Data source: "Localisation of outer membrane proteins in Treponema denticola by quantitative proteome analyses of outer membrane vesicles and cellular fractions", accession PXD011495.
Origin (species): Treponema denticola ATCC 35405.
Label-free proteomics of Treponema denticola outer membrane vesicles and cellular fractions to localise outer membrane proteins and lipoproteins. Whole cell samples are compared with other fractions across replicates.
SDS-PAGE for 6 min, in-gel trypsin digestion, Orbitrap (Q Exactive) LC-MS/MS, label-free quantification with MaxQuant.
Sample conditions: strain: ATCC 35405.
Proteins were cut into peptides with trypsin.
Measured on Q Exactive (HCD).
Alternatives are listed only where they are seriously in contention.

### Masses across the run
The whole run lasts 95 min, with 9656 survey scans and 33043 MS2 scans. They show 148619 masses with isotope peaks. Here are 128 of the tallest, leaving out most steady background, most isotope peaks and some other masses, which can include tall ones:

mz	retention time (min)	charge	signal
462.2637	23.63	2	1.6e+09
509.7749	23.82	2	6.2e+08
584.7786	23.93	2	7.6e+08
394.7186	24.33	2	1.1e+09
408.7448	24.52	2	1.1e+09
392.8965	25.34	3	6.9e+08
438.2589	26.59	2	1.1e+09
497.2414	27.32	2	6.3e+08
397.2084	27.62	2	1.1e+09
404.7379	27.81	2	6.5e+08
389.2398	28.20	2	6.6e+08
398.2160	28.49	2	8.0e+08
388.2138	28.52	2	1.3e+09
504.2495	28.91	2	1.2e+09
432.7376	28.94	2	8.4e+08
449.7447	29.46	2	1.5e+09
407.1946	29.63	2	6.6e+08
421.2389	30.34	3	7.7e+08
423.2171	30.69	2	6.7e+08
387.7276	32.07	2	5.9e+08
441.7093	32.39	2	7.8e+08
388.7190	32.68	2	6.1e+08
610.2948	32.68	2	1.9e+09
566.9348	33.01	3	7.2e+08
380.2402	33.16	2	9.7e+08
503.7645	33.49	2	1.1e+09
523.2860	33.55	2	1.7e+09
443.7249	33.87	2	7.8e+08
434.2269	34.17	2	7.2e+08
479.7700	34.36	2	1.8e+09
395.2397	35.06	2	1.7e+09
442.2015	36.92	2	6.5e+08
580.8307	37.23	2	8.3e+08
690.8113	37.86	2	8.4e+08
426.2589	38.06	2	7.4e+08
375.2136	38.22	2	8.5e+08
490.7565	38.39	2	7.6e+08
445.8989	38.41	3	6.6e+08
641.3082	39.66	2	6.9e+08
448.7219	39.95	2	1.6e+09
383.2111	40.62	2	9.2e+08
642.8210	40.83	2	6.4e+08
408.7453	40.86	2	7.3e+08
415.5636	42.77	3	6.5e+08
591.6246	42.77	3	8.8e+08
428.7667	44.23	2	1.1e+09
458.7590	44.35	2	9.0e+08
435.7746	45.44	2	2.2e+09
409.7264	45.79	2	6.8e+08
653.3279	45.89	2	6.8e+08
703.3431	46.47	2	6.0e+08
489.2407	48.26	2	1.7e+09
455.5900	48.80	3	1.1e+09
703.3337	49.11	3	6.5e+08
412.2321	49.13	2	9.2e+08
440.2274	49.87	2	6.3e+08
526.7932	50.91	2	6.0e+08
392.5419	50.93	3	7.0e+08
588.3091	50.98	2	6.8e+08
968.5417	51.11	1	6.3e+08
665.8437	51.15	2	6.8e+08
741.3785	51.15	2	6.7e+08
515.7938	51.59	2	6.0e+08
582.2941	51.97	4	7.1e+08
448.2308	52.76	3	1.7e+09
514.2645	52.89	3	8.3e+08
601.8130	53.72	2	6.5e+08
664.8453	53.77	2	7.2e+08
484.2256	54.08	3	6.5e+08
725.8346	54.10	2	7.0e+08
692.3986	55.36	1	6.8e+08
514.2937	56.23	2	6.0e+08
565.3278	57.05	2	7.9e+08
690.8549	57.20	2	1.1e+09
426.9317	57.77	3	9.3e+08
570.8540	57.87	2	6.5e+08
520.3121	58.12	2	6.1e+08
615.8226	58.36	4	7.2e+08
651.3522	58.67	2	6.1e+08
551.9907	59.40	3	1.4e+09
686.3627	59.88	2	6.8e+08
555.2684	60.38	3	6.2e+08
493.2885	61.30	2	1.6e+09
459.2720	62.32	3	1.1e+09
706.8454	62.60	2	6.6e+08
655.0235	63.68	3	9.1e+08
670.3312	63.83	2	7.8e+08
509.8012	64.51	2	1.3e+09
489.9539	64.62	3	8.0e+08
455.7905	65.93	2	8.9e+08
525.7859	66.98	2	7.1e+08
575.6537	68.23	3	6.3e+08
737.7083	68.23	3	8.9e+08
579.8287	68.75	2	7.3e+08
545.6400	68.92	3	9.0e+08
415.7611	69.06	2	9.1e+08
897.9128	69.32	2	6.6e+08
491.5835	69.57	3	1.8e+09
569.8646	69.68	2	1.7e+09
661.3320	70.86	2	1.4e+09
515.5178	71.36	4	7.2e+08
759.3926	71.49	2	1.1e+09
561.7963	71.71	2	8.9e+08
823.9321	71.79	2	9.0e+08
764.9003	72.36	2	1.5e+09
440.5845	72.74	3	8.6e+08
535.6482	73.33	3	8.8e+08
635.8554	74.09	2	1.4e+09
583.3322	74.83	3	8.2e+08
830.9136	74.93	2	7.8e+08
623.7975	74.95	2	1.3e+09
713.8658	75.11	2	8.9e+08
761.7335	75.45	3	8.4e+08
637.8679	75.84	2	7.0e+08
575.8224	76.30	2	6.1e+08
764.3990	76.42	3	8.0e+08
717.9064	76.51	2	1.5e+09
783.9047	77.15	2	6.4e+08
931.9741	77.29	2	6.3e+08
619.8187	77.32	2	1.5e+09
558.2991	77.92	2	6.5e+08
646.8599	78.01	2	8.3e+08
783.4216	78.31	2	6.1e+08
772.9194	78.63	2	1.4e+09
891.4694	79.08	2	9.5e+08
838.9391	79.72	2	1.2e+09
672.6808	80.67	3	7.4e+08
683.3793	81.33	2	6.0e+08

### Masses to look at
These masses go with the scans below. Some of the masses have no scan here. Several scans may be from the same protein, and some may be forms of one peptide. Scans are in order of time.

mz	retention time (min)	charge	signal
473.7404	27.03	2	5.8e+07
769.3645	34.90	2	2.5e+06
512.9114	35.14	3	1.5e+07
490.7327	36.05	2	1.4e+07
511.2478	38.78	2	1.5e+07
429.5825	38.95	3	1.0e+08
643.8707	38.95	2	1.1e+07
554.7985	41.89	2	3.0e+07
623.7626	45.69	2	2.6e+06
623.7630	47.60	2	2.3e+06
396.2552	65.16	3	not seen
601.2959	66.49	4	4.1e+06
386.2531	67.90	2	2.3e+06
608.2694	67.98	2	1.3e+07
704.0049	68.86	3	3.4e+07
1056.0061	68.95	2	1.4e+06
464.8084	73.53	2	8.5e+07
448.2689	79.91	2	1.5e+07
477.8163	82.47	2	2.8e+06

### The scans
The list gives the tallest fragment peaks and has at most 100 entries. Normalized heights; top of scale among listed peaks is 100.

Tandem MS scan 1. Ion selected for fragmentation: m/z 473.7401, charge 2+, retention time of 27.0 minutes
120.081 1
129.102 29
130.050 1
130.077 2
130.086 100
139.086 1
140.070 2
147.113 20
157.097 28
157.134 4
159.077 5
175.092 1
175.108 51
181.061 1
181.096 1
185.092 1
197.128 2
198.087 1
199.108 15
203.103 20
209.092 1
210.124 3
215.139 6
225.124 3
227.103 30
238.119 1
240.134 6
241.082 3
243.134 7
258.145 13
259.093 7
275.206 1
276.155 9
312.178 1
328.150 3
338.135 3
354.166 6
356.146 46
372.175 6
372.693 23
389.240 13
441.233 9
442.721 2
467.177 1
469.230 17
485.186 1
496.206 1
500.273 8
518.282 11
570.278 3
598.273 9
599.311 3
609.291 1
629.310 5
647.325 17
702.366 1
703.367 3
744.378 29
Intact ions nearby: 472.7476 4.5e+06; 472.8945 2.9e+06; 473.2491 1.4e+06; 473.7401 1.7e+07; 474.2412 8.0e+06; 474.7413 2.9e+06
Best hit: TTPEELEK, 99%
Peaks accounted for: [(147.113, "y(1)"), (276.155, "y(2)"), (389.240, "y(3)"), (518.282, "y(4)"), (647.325, "y(5)"), (744.378, "y(6)"), (372.693, "y(6)(2+)"), (203.103, "b(2)"), (129.102, "y(1)-H2O"), (130.086, "y(1)-NH3"), (258.145, "y(2)-H2O"), (500.273, "y(4)-H2O"), (629.310, "y(5)-H2O"), (185.092, "b(2)-H2O"), (175.108, "a(2)"), (181.096, "int. TP-H2O"), (199.108, "int. TP"), (209.092, "int. PE-H2O"), (215.139, "int. EL-CO"), (225.124, "int. EL-H2O"), (227.103, "int. PE"), (241.082, "int. EE-H2O"), (243.134, "int. EL"), (259.093, "int. EE"), (328.150, "int. TPE"), (338.135, "int. PEE-H2O"), (354.166, "int. EEL-H2O"), (356.146, "int. PEE"), (372.175, "int. EEL"), (469.230, "int. PEEL"), (598.273, "int. PEELE")]

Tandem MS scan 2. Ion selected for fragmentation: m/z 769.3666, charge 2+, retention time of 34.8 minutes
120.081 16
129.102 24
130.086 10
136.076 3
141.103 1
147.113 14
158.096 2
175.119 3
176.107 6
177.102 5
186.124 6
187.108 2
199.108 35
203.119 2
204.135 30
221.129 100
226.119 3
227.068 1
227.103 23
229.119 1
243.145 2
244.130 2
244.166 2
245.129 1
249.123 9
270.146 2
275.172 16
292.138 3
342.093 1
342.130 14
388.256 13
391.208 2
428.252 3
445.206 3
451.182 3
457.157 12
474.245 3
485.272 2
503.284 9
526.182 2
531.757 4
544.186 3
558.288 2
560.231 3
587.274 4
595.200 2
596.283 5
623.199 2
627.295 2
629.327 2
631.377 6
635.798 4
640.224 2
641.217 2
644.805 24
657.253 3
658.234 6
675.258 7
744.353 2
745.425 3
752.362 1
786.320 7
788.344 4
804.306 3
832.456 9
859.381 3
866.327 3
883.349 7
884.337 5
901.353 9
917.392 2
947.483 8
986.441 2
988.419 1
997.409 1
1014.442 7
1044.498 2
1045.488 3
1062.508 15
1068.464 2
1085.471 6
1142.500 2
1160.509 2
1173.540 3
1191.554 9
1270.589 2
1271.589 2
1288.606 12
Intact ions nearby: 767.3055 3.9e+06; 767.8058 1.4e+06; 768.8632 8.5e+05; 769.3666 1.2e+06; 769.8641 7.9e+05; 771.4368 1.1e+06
Best hit: TFPEDDSNKDLAGK picked at isotope +1, 99%
Peaks accounted for: [(147.113, "y(1)"), (204.135, "y(2)"), (275.172, "y(3)"), (388.256, "y(4)"), (503.284, "y(5)"), (631.377, "y(6)"), (745.425, "y(7)"), (832.456, "y(8)"), (947.483, "y(9)"), (474.245, "y(9)(2+)"), (1062.508, "y(10)"), (531.757, "y(10)(2+)"), (1191.554, "y(11)"), (596.283, "y(11)(2+)"), (1288.606, "y(12)"), (644.805, "y(12)(2+)"), (249.123, "b(2)"), (129.102, "y(1)-H2O"), (130.086, "y(1)-NH3"), (186.124, "y(2)-H2O"), (187.108, "y(2)-NH3"), (485.272, "y(5)-H2O"), (1044.498, "y(10)-H2O"), (1045.488, "y(10)-NH3"), (1173.540, "y(11)-H2O"), (587.274, "y(11)-H2O(2+)"), (1270.589, "y(12)-H2O"), (1271.589, "y(12)-NH3"), (635.798, "y(12)-H2O(2+)"), (221.129, "a(2)"), (199.108, "int. PE-CO"), (227.103, "int. PE"), (229.119, "int. DL"), (243.145, "int. NK"), (244.130, "int. KD"), (245.129, "int. FP"), (342.130, "int. PED"), (428.252, "int. KDLA"), (445.206, "int. DSNK"), (457.157, "int. PEDD"), (544.186, "int. PEDDS"), (658.234, "int. PEDDSN"), (120.081, "Imm-F")]

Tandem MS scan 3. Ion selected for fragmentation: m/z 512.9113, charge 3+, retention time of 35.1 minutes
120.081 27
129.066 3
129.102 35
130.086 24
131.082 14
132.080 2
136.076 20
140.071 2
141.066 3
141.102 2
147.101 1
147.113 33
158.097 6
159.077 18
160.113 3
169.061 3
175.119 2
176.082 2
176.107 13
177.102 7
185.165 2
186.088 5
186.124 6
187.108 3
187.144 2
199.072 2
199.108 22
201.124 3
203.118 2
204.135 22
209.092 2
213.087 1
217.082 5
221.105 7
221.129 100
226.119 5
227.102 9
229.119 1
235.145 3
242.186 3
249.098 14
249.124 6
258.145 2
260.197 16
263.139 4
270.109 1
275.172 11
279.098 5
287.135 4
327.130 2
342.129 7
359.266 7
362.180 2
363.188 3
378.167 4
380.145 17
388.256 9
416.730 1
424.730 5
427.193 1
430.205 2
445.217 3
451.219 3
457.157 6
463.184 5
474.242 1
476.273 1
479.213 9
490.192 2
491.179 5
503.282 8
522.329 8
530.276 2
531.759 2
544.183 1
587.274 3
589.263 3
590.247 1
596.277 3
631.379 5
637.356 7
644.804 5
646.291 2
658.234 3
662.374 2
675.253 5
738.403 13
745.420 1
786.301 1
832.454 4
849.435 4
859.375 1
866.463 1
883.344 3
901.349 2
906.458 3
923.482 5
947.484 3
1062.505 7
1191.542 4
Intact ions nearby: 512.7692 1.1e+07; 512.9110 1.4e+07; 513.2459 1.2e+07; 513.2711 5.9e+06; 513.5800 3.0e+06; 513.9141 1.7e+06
Best hit: TFPEDDSNKDLAGK, 99%
Peaks accounted for: [(147.113, "y(1)"), (204.135, "y(2)"), (275.172, "y(3)"), (388.256, "y(4)"), (503.282, "y(5)"), (631.379, "y(6)"), (745.420, "y(7)"), (832.454, "y(8)"), (416.730, "y(8)(2+)"), (947.484, "y(9)"), (474.242, "y(9)(2+)"), (1062.505, "y(10)"), (531.759, "y(10)(2+)"), (1191.542, "y(11)"), (596.277, "y(11)(2+)"), (644.804, "y(12)(2+)"), (430.205, "y(12)(3+)"), (249.124, "b(2)"), (590.247, "b(5)"), (129.102, "y(1)-H2O"), (130.086, "y(1)-NH3"), (186.124, "y(2)-H2O"), (187.108, "y(2)-NH3"), (258.145, "y(3)-NH3"), (587.274, "y(11)-H2O(2+)"), (221.129, "a(2)"), (129.066, "int. AG"), (199.108, "int. PE-CO"), (201.124, "int. DL-CO"), (209.092, "int. PE-H2O"), (227.102, "int. PE"), (229.119, "int. DL"), (342.129, "int. PED"), (457.157, "int. PEDD"), (658.234, "int. PEDDSN"), (120.081, "Imm-F")]

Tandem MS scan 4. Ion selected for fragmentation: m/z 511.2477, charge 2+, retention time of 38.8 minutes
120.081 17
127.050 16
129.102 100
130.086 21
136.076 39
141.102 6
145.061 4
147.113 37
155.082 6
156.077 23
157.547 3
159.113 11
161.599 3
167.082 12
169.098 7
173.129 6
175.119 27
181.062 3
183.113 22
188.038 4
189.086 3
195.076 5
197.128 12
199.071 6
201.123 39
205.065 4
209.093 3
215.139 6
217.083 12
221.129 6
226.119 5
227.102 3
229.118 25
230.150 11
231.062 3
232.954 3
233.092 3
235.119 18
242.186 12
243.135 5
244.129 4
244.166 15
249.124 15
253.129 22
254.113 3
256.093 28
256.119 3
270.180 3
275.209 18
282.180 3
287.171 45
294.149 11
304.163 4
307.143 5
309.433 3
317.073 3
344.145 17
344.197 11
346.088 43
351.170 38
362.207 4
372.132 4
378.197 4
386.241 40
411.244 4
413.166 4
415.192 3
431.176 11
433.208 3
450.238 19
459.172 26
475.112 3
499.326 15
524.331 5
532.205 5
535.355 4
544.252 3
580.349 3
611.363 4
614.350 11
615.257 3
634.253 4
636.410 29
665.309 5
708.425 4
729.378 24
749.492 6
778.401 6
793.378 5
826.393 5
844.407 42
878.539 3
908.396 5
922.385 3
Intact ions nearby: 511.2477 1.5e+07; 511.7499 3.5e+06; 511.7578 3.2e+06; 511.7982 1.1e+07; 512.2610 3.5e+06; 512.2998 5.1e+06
Best hit: IDDDIVGM[+15.9949]K, 99%
Peaks accounted for: [(147.113, "y(1)"), (294.149, "y(2)"), (351.170, "y(3)"), (450.238, "y(4)"), (793.378, "y(7)"), (908.396, "y(8)"), (229.118, "b(2)"), (344.145, "b(3)"), (459.172, "b(4)"), (129.102, "y(1)-H2O"), (130.086, "y(1)-NH3"), (230.150, "y(2)-CH4SO"), (287.171, "y(3)-CH4SO"), (386.241, "y(4)-CH4SO"), (433.208, "y(4)-NH3"), (499.326, "y(5)-CH4SO"), (614.350, "y(6)-CH4SO"), (729.378, "y(7)-CH4SO"), (844.407, "y(8)-CH4SO"), (201.123, "a(2)"), (431.176, "a(4)"), (270.180, "int. IVG"), (346.088, "int. DDD")]

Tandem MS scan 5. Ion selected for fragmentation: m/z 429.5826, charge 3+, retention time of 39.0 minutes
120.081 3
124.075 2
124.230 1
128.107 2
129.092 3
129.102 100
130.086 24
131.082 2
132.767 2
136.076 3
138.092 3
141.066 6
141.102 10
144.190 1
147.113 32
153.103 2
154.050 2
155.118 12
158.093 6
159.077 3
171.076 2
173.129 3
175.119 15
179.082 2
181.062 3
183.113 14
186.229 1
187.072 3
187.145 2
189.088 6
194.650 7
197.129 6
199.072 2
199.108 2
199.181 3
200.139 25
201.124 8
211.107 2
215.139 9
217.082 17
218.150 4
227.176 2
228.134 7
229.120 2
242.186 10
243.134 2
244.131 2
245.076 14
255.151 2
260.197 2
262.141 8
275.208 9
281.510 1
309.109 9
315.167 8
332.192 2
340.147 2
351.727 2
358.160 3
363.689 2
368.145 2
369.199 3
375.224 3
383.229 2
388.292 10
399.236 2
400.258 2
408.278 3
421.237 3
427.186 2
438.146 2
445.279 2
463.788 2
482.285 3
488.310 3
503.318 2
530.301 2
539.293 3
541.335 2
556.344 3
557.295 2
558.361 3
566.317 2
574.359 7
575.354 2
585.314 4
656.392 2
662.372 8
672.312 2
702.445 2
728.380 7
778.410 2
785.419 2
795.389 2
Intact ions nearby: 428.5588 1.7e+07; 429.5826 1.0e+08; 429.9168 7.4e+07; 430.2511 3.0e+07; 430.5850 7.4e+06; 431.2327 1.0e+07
Best hit: NLDELKADIKK, 99%
Peaks accounted for: [(147.113, "y(1)"), (275.208, "y(2)"), (388.292, "y(3)"), (194.650, "y(3)(2+)"), (503.318, "y(4)"), (574.359, "y(5)"), (702.445, "y(6)"), (351.727, "y(6)(2+)"), (408.278, "y(7)(2+)"), (530.301, "y(9)(2+)"), (228.134, "b(2)"), (129.102, "y(1)-H2O"), (130.086, "y(1)-NH3"), (556.344, "y(5)-H2O"), (463.788, "y(8)-H2O(2+)"), (211.107, "b(2)-NH3"), (200.139, "a(2)"), (315.167, "a(3)"), (358.160, "int. LDE")]

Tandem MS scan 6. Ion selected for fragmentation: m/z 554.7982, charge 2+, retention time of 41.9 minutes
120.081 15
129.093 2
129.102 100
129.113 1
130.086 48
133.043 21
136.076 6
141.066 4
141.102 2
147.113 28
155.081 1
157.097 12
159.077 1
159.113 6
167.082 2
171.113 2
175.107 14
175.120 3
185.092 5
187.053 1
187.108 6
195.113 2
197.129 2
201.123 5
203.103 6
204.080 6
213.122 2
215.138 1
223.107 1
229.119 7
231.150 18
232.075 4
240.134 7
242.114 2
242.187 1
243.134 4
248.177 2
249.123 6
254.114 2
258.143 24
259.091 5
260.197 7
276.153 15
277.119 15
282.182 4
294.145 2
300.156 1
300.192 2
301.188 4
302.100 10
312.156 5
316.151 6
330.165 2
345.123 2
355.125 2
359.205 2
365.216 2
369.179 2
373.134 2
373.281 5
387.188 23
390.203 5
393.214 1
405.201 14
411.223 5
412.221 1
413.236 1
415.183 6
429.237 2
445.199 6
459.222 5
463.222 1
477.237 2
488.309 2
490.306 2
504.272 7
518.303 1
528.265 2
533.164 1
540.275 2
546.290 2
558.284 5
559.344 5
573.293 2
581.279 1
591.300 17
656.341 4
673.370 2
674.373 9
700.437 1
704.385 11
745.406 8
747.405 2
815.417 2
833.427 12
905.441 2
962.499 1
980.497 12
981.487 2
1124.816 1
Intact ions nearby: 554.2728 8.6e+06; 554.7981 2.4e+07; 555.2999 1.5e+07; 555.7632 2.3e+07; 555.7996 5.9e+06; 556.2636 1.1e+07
Best hit: KFEISVEEK, 99%
Peaks accounted for: [(147.113, "y(1)"), (276.153, "y(2)"), (405.201, "y(3)"), (504.272, "y(4)"), (591.300, "y(5)"), (980.497, "y(8)"), (518.303, "b(4)"), (704.385, "b(6)"), (833.427, "b(7)"), (962.499, "b(8)"), (129.102, "y(1)-H2O"), (130.086, "y(1)-NH3"), (258.143, "y(2)-H2O"), (387.188, "y(3)-H2O"), (573.293, "y(5)-H2O"), (815.417, "b(7)-H2O"), (248.177, "a(2)"), (490.306, "a(4)"), (546.290, "prec-NH3(2+)"), (282.182, "int. ISV-H2O"), (300.192, "int. ISV"), (312.156, "int. EIS-H2O"), (316.151, "int. SVE"), (330.165, "int. EIS"), (390.203, "int. FEI"), (429.237, "int. EISV"), (477.237, "int. FEIS"), (120.081, "Imm-F")]

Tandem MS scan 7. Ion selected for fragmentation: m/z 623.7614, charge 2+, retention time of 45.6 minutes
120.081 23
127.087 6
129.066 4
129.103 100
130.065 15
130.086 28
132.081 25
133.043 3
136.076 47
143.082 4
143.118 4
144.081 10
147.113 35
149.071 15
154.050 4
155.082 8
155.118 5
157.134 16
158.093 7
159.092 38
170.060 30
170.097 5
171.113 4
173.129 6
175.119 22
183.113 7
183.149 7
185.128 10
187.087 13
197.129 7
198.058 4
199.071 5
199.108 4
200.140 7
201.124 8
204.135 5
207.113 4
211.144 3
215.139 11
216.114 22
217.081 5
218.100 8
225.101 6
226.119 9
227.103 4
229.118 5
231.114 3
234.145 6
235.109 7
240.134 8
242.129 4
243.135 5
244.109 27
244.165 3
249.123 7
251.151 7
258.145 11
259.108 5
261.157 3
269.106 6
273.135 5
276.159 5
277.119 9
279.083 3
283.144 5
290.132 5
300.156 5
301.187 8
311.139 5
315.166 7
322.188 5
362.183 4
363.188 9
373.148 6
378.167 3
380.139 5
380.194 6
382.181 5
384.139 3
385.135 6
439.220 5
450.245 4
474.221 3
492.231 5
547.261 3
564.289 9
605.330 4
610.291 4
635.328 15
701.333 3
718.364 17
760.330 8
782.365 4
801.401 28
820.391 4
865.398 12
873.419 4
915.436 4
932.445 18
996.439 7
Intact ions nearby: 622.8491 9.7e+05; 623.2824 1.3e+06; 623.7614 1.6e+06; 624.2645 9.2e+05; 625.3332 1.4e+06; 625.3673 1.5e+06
Best hit: WMM[+15.9949]M[+15.9949]ANQFR, 85% or WM[+15.9949]MM[+15.9949]ANQFR, 5%
Peaks accounted for (top candidate): [(175.119, "y(1)"), (322.188, "y(2)"), (450.245, "y(3)"), (564.289, "y(4)"), (635.328, "y(5)"), (782.365, "y(6)"), (158.093, "y(1)-NH3"), (547.261, "y(4)-NH3"), (718.364, "y(6)-CH4SO"), (865.398, "y(7)-CH4SO"), (996.439, "y(8)-CH4SO"), (290.132, "a(2)"), (120.081, "Imm-F"), (159.092, "Imm-W")]

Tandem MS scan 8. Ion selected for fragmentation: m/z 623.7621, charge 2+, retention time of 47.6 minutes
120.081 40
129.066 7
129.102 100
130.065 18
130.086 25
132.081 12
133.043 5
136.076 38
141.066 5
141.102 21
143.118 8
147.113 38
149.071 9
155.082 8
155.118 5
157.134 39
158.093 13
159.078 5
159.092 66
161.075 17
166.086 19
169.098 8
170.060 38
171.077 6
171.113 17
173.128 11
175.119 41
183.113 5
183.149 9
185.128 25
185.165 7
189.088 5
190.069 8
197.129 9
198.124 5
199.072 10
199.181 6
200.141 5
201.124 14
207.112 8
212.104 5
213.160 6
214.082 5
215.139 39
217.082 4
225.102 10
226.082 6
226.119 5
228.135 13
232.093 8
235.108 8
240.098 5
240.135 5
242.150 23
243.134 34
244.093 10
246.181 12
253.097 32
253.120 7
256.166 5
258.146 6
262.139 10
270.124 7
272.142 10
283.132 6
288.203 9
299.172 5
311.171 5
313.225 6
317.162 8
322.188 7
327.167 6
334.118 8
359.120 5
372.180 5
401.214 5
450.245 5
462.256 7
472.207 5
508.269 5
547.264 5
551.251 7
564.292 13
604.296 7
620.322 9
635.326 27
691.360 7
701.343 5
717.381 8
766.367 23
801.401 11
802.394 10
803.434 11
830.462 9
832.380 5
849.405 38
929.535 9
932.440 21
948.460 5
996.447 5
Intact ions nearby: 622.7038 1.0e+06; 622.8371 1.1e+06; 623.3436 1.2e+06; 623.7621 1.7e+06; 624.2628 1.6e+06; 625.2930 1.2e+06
The same precursor as scan 7, but 2 min later. A modification may sit on another residue here, which would move the fragments between the two sites. The peaks in common include that scan's y(1), y(2), y(3), y(4) and y(5).
Best hit: WM[+15.9949]M[+15.9949]MANQFR, 95%
Peaks accounted for: [(175.119, "y(1)"), (322.188, "y(2)"), (450.245, "y(3)"), (564.292, "y(4)"), (635.326, "y(5)"), (766.367, "y(6)"), (158.093, "y(1)-NH3"), (547.264, "y(4)-NH3"), (849.405, "y(7)-CH4SO"), (270.124, "b(2)-CH4SO"), (120.081, "Imm-F"), (159.092, "Imm-W")]

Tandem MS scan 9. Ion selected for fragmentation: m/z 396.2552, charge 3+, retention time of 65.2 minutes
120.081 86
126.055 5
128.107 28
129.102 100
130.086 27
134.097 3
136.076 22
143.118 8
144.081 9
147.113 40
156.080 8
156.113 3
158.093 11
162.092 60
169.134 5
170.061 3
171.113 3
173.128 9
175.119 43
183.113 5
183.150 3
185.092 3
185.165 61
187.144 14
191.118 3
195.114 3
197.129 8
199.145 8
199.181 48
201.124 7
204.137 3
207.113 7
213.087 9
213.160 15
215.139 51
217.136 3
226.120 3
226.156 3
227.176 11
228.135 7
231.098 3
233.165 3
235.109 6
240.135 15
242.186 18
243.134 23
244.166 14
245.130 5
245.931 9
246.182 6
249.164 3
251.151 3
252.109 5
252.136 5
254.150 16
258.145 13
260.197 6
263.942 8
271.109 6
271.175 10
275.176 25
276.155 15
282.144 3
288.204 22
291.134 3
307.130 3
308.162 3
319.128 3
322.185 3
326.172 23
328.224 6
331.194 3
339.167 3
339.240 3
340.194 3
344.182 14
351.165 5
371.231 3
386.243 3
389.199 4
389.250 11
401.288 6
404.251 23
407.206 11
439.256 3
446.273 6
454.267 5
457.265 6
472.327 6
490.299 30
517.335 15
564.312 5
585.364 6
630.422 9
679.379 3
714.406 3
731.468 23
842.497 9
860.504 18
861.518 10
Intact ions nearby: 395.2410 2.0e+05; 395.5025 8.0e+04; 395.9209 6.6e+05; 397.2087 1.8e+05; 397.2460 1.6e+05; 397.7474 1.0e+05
Best hit: VLIETLLKEK picked at isotope +1, 99%
Peaks accounted for: [(147.113, "y(1)"), (276.155, "y(2)"), (404.251, "y(3)"), (517.335, "y(4)"), (630.422, "y(5)"), (731.468, "y(6)"), (860.504, "y(7)"), (213.160, "b(2)"), (129.102, "y(1)-H2O"), (130.086, "y(1)-NH3"), (258.145, "y(2)-H2O"), (386.243, "y(3)-H2O"), (842.497, "y(7)-H2O"), (185.165, "a(2)"), (326.172, "int. IET-H2O"), (328.224, "int. TLL"), (344.182, "int. IET"), (371.231, "int. LKE"), (457.265, "int. LIET")]

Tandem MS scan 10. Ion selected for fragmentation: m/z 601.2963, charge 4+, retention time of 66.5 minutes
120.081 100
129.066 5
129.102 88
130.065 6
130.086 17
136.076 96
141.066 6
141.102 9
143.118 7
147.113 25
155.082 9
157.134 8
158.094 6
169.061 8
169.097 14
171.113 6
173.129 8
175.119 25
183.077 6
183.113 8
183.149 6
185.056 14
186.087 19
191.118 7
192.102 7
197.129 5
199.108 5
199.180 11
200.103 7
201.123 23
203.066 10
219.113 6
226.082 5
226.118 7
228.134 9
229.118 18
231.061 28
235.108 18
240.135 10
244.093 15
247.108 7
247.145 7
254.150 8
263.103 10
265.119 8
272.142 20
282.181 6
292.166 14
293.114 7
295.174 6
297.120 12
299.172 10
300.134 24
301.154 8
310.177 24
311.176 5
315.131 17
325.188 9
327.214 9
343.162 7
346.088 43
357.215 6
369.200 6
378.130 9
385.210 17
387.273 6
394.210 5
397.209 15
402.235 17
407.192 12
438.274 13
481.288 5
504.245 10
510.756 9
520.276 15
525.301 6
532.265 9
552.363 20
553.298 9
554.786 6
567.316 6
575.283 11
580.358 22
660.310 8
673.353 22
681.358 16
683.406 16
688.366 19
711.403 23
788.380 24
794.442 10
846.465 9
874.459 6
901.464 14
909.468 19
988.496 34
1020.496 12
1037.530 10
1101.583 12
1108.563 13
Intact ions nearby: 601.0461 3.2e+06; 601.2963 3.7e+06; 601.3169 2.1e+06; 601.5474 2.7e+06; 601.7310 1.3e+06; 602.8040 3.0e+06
Best hit: YKDLPALDDDFAQDINEKYK picked at isotope +1, 99%
Peaks accounted for: [(147.113, "y(1)"), (310.177, "y(2)"), (438.274, "y(3)"), (567.316, "y(4)"), (681.358, "y(5)"), (794.442, "y(6)"), (909.468, "y(7)"), (1037.530, "y(8)"), (1108.563, "y(9)"), (554.786, "y(9)(2+)"), (292.166, "b(2)"), (407.192, "b(3)"), (520.276, "b(4)"), (688.366, "b(6)"), (129.102, "y(1)-H2O"), (130.086, "y(1)-NH3"), (1020.496, "y(8)-NH3"), (510.756, "y(8)-NH3(2+)"), (282.181, "int. LPA"), (315.131, "int. AQD"), (343.162, "int. DIN"), (346.088, "int. DDD"), (357.215, "int. KDL"), (378.130, "int. DDF"), (397.209, "int. DLPA"), (120.081, "Imm-F"), (136.076, "Imm-Y")]

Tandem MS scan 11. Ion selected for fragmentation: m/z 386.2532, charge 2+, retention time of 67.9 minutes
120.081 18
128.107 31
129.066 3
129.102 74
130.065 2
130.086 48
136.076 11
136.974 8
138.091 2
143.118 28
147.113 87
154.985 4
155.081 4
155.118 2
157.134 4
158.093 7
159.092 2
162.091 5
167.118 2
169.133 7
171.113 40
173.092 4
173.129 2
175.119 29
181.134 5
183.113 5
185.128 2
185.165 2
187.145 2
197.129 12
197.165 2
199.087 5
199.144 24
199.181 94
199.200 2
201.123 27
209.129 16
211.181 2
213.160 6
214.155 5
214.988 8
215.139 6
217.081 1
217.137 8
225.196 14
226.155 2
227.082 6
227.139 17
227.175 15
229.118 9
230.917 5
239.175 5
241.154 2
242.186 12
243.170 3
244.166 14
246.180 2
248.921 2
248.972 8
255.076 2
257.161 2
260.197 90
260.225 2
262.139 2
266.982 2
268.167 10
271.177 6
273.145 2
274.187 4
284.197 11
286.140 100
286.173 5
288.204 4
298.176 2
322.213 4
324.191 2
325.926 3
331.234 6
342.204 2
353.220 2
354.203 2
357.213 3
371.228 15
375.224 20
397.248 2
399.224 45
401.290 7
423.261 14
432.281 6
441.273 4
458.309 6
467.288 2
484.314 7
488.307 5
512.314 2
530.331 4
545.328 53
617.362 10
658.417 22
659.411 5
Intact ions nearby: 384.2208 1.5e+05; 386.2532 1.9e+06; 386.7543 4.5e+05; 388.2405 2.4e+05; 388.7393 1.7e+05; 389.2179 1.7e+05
Best hit: LLGLDIK, 90%
Peaks accounted for: [(147.113, "y(1)"), (260.197, "y(2)"), (375.224, "y(3)"), (488.307, "y(4)"), (545.328, "y(5)"), (658.417, "y(6)"), (227.175, "b(2)"), (284.197, "b(3)"), (512.314, "b(5)"), (129.102, "y(1)-H2O"), (130.086, "y(1)-NH3"), (242.186, "y(2)-H2O"), (243.170, "y(2)-NH3"), (357.213, "y(3)-H2O"), (199.181, "a(2)"), (484.314, "a(5)"), (286.140, "int. GLD"), (342.204, "int. LDI"), (399.224, "int. LGLD")]

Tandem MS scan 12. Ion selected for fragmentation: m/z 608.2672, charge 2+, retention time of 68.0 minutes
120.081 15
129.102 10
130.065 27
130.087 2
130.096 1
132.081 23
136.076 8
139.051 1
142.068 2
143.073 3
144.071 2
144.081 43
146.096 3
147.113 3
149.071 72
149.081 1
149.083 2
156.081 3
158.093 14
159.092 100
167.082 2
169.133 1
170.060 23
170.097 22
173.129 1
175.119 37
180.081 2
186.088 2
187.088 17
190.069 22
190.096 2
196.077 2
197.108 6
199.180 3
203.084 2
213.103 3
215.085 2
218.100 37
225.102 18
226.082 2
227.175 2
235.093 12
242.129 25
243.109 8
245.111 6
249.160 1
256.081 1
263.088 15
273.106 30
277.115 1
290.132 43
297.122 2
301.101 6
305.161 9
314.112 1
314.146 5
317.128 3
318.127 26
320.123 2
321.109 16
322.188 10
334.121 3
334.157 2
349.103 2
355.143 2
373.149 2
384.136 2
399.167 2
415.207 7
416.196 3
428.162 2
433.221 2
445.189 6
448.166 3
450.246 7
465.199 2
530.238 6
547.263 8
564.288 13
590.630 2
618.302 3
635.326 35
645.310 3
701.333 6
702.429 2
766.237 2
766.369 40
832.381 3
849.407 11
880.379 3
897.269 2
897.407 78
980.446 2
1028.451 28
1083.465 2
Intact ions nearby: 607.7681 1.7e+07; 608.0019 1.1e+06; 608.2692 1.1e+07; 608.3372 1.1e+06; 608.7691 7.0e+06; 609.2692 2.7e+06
Best hit: WMMMANQFR picked at isotope +1, 99%
Peaks accounted for: [(175.119, "y(1)"), (322.188, "y(2)"), (450.246, "y(3)"), (564.288, "y(4)"), (635.326, "y(5)"), (766.369, "y(6)"), (897.407, "y(7)"), (1028.451, "y(8)"), (318.127, "b(2)"), (158.093, "y(1)-NH3"), (305.161, "y(2)-NH3"), (433.221, "y(3)-NH3"), (547.263, "y(4)-NH3"), (618.302, "y(5)-NH3"), (880.379, "y(7)-NH3"), (290.132, "a(2)"), (186.088, "int. AN"), (203.084, "int. MA"), (235.093, "int. MM-CO"), (243.109, "int. NQ"), (263.088, "int. MM"), (314.146, "int. ANQ"), (317.128, "int. MAN"), (445.189, "int. MANQ"), (448.166, "int. MMAN"), (120.081, "Imm-F"), (159.092, "Imm-W")]

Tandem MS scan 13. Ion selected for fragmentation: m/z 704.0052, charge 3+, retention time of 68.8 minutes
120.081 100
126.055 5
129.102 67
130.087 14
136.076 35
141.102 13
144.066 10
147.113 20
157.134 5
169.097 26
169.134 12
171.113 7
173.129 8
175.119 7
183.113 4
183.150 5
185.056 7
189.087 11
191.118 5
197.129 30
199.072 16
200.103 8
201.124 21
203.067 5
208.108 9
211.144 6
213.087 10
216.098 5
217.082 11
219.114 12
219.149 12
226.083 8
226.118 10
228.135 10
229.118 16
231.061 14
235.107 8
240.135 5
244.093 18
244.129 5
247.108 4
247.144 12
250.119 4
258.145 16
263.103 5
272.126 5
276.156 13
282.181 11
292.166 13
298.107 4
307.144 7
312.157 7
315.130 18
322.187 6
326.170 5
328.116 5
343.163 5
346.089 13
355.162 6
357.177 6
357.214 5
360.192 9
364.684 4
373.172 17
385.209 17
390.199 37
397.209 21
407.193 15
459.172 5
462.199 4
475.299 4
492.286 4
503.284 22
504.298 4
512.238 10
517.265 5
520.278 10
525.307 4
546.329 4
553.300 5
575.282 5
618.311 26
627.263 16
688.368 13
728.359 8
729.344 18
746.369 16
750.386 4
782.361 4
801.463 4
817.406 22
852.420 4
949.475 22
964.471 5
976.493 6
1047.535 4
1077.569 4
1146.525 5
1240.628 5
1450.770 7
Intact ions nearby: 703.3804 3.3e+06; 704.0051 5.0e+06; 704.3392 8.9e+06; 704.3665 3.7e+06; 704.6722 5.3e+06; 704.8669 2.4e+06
Best hit: YKDLPALDDDFAQDINEK, 99%
Peaks accounted for: [(147.113, "y(1)"), (276.156, "y(2)"), (390.199, "y(3)"), (503.284, "y(4)"), (618.311, "y(5)"), (746.369, "y(6)"), (817.406, "y(7)"), (964.471, "y(8)"), (292.166, "b(2)"), (407.193, "b(3)"), (520.278, "b(4)"), (688.368, "b(6)"), (1146.525, "b(10)"), (129.102, "y(1)-H2O"), (130.087, "y(1)-NH3"), (258.145, "y(2)-H2O"), (373.172, "y(3)-NH3"), (728.359, "y(6)-H2O"), (729.344, "y(6)-NH3"), (364.684, "y(6)-H2O(2+)"), (492.286, "a(4)"), (282.181, "int. LPA"), (315.130, "int. AQD"), (326.170, "int. DLP"), (343.163, "int. DIN"), (346.089, "int. DDD"), (357.177, "int. QDI"), (357.214, "int. KDL"), (397.209, "int. DLPA"), (459.172, "int. LDDD"), (462.199, "int. DFAQ"), (512.238, "int. PALDD"), (627.263, "int. PALDDD"), (120.081, "Imm-F"), (136.076, "Imm-Y")]

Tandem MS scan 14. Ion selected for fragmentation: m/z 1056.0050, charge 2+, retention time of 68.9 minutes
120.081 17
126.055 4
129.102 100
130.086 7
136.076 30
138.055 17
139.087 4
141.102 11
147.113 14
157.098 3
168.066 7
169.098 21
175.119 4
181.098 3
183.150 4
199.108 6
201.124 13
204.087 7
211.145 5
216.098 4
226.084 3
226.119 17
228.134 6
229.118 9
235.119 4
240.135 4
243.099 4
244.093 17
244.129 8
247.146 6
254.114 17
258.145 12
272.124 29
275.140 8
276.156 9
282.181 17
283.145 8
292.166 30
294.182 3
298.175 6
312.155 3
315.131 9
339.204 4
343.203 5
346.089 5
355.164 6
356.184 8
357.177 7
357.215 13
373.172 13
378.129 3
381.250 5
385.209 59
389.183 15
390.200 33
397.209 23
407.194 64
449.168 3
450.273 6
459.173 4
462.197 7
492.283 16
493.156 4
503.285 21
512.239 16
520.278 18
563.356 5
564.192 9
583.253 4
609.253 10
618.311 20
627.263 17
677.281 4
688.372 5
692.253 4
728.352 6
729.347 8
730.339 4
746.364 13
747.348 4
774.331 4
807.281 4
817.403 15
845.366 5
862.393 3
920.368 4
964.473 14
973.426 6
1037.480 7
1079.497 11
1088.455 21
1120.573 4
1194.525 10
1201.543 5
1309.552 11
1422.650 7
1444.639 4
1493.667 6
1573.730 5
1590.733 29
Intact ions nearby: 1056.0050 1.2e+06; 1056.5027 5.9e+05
Best hit: YKDLPALDDDFAQDINEK picked at isotope +1, 99%
Peaks accounted for: [(147.113, "y(1)"), (276.156, "y(2)"), (390.200, "y(3)"), (503.285, "y(4)"), (618.311, "y(5)"), (746.364, "y(6)"), (817.403, "y(7)"), (964.473, "y(8)"), (1079.497, "y(9)"), (1194.525, "y(10)"), (1309.552, "y(11)"), (1422.650, "y(12)"), (1493.667, "y(13)"), (747.348, "y(13)(2+)"), (1590.733, "y(14)"), (292.166, "b(2)"), (407.194, "b(3)"), (520.278, "b(4)"), (688.372, "b(6)"), (129.102, "y(1)-H2O"), (130.086, "y(1)-NH3"), (258.145, "y(2)-H2O"), (373.172, "y(3)-NH3"), (728.352, "y(6)-H2O"), (729.347, "y(6)-NH3"), (1573.730, "y(14)-NH3"), (275.140, "b(2)-NH3"), (389.183, "b(3)-H2O"), (492.283, "a(4)"), (282.181, "int. LPA"), (315.131, "int. AQD"), (346.089, "int. DDD"), (357.177, "int. QDI"), (357.215, "int. KDL"), (378.129, "int. DDF"), (397.209, "int. DLPA"), (449.168, "int. DDFA"), (459.173, "int. LDDD"), (462.197, "int. DFAQ"), (493.156, "int. DDDF"), (512.239, "int. PALDD"), (627.263, "int. PALDDD"), (120.081, "Imm-F"), (136.076, "Imm-Y")]

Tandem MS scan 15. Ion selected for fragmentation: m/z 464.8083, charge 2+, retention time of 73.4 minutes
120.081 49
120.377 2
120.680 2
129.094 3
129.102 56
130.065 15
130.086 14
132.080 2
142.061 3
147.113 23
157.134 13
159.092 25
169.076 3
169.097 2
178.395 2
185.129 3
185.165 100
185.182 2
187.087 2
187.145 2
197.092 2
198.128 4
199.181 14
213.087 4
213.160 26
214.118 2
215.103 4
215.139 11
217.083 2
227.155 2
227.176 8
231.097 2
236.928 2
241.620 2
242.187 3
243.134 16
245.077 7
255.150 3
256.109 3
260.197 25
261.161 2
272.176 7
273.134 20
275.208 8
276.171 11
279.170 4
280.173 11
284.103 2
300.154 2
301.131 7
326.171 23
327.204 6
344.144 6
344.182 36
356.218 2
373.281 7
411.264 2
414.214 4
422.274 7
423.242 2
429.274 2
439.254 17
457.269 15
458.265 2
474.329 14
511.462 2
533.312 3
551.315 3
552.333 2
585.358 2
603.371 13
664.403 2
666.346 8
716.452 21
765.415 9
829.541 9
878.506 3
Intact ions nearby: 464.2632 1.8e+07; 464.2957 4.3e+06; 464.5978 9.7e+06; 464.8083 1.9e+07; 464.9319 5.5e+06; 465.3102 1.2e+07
Best hit: VLIETLLK, 99%
Peaks accounted for: [(147.113, "y(1)"), (260.197, "y(2)"), (373.281, "y(3)"), (474.329, "y(4)"), (603.371, "y(5)"), (716.452, "y(6)"), (829.541, "y(7)"), (213.160, "b(2)"), (129.102, "y(1)-H2O"), (130.086, "y(1)-NH3"), (242.187, "y(2)-H2O"), (585.358, "y(5)-H2O"), (185.165, "a(2)"), (326.171, "int. IET-H2O"), (344.182, "int. IET"), (356.218, "int. LIE"), (457.269, "int. LIET")]
Likely also present: IVNWLVDEFKK, charge 3, m/z 464.26; its peaks: y(2) 275.208, b(3) 327.204, y(3) 422.274, y(4) 551.315, y(5) 666.346, y(6) 765.415

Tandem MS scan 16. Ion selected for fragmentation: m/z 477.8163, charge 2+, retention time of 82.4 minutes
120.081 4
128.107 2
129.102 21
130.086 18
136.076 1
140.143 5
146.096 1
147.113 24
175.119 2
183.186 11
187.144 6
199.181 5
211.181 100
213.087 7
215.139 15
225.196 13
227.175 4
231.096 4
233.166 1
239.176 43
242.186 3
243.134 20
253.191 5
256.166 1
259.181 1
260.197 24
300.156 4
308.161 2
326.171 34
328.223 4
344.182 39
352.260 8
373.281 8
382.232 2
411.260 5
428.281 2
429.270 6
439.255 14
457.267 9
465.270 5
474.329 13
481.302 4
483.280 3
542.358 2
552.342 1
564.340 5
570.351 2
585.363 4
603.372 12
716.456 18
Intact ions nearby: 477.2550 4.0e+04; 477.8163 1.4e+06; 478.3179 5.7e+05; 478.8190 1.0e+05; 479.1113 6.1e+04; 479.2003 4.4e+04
Compared with scan 15, this peptide measures about 26.02 Da heavier. Recurring here: that scan's y(1), y(2), y(3), y(4), y(5) and y(6). Shifted by that mass: scan 15's b(2) to 239.176.
Best hit: [+26.0157]-VLIETLLK, 85%
Peaks accounted for: [(147.113, "y(1)"), (260.197, "y(2)"), (373.281, "y(3)"), (474.329, "y(4)"), (603.372, "y(5)"), (716.456, "y(6)"), (239.176, "b(2)"), (352.260, "b(3)"), (481.302, "b(4)"), (129.102, "y(1)-H2O"), (130.086, "y(1)-NH3"), (242.186, "y(2)-H2O"), (585.363, "y(5)-H2O"), (564.340, "b(5)-H2O"), (211.181, "a(2)"), (187.144, "int. TL-CO"), (199.181, "int. LI-CO"), (213.087, "int. ET-H2O"), (215.139, "int. TL"), (227.175, "int. LI"), (231.096, "int. ET"), (243.134, "int. IE"), (326.171, "int. IET-H2O"), (328.223, "int. TLL"), (344.182, "int. IET"), (457.267, "int. LIET")]

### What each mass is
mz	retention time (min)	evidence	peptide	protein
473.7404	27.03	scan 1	TTPEELEK	tig
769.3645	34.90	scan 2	TFPEDDSNKDLAGK picked at isotope +1	tig
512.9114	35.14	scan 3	TFPEDDSNKDLAGK	tig
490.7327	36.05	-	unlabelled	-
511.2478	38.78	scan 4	IDDDIVGM[+15.9949]K	tig
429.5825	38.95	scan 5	NLDELKADIKK	tig
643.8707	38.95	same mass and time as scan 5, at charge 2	NLDELKADIKK	tig
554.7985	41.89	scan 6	KFEISVEEK	tig
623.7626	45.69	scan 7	WMM[+15.9949]M[+15.9949]ANQFR (site uncertain)	tig
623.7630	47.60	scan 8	WM[+15.9949]M[+15.9949]MANQFR	tig
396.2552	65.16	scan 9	VLIETLLKEK picked at isotope +1	tig
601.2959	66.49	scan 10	YKDLPALDDDFAQDINEKYK picked at isotope +1	tig
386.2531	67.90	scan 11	LLGLDIK	-
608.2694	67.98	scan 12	WMMMANQFR picked at isotope +1	tig
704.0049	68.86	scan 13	YKDLPALDDDFAQDINEK	tig
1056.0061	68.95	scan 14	YKDLPALDDDFAQDINEK picked at isotope +1	tig
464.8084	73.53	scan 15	VLIETLLK	tig
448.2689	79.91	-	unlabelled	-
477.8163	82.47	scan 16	[+26.0157]-VLIETLLK	tig

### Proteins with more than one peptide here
- Scans 1, 2, 3, 4, 5, 6, 7, 8, 9, 10, 12, 13, 14, 15 and 16: 10 peptides of Trigger factor (tig, Q73M39). These scans cover residues 208-216, 226-239, 252-291, 325-341 and 369-378 of its 451 residues.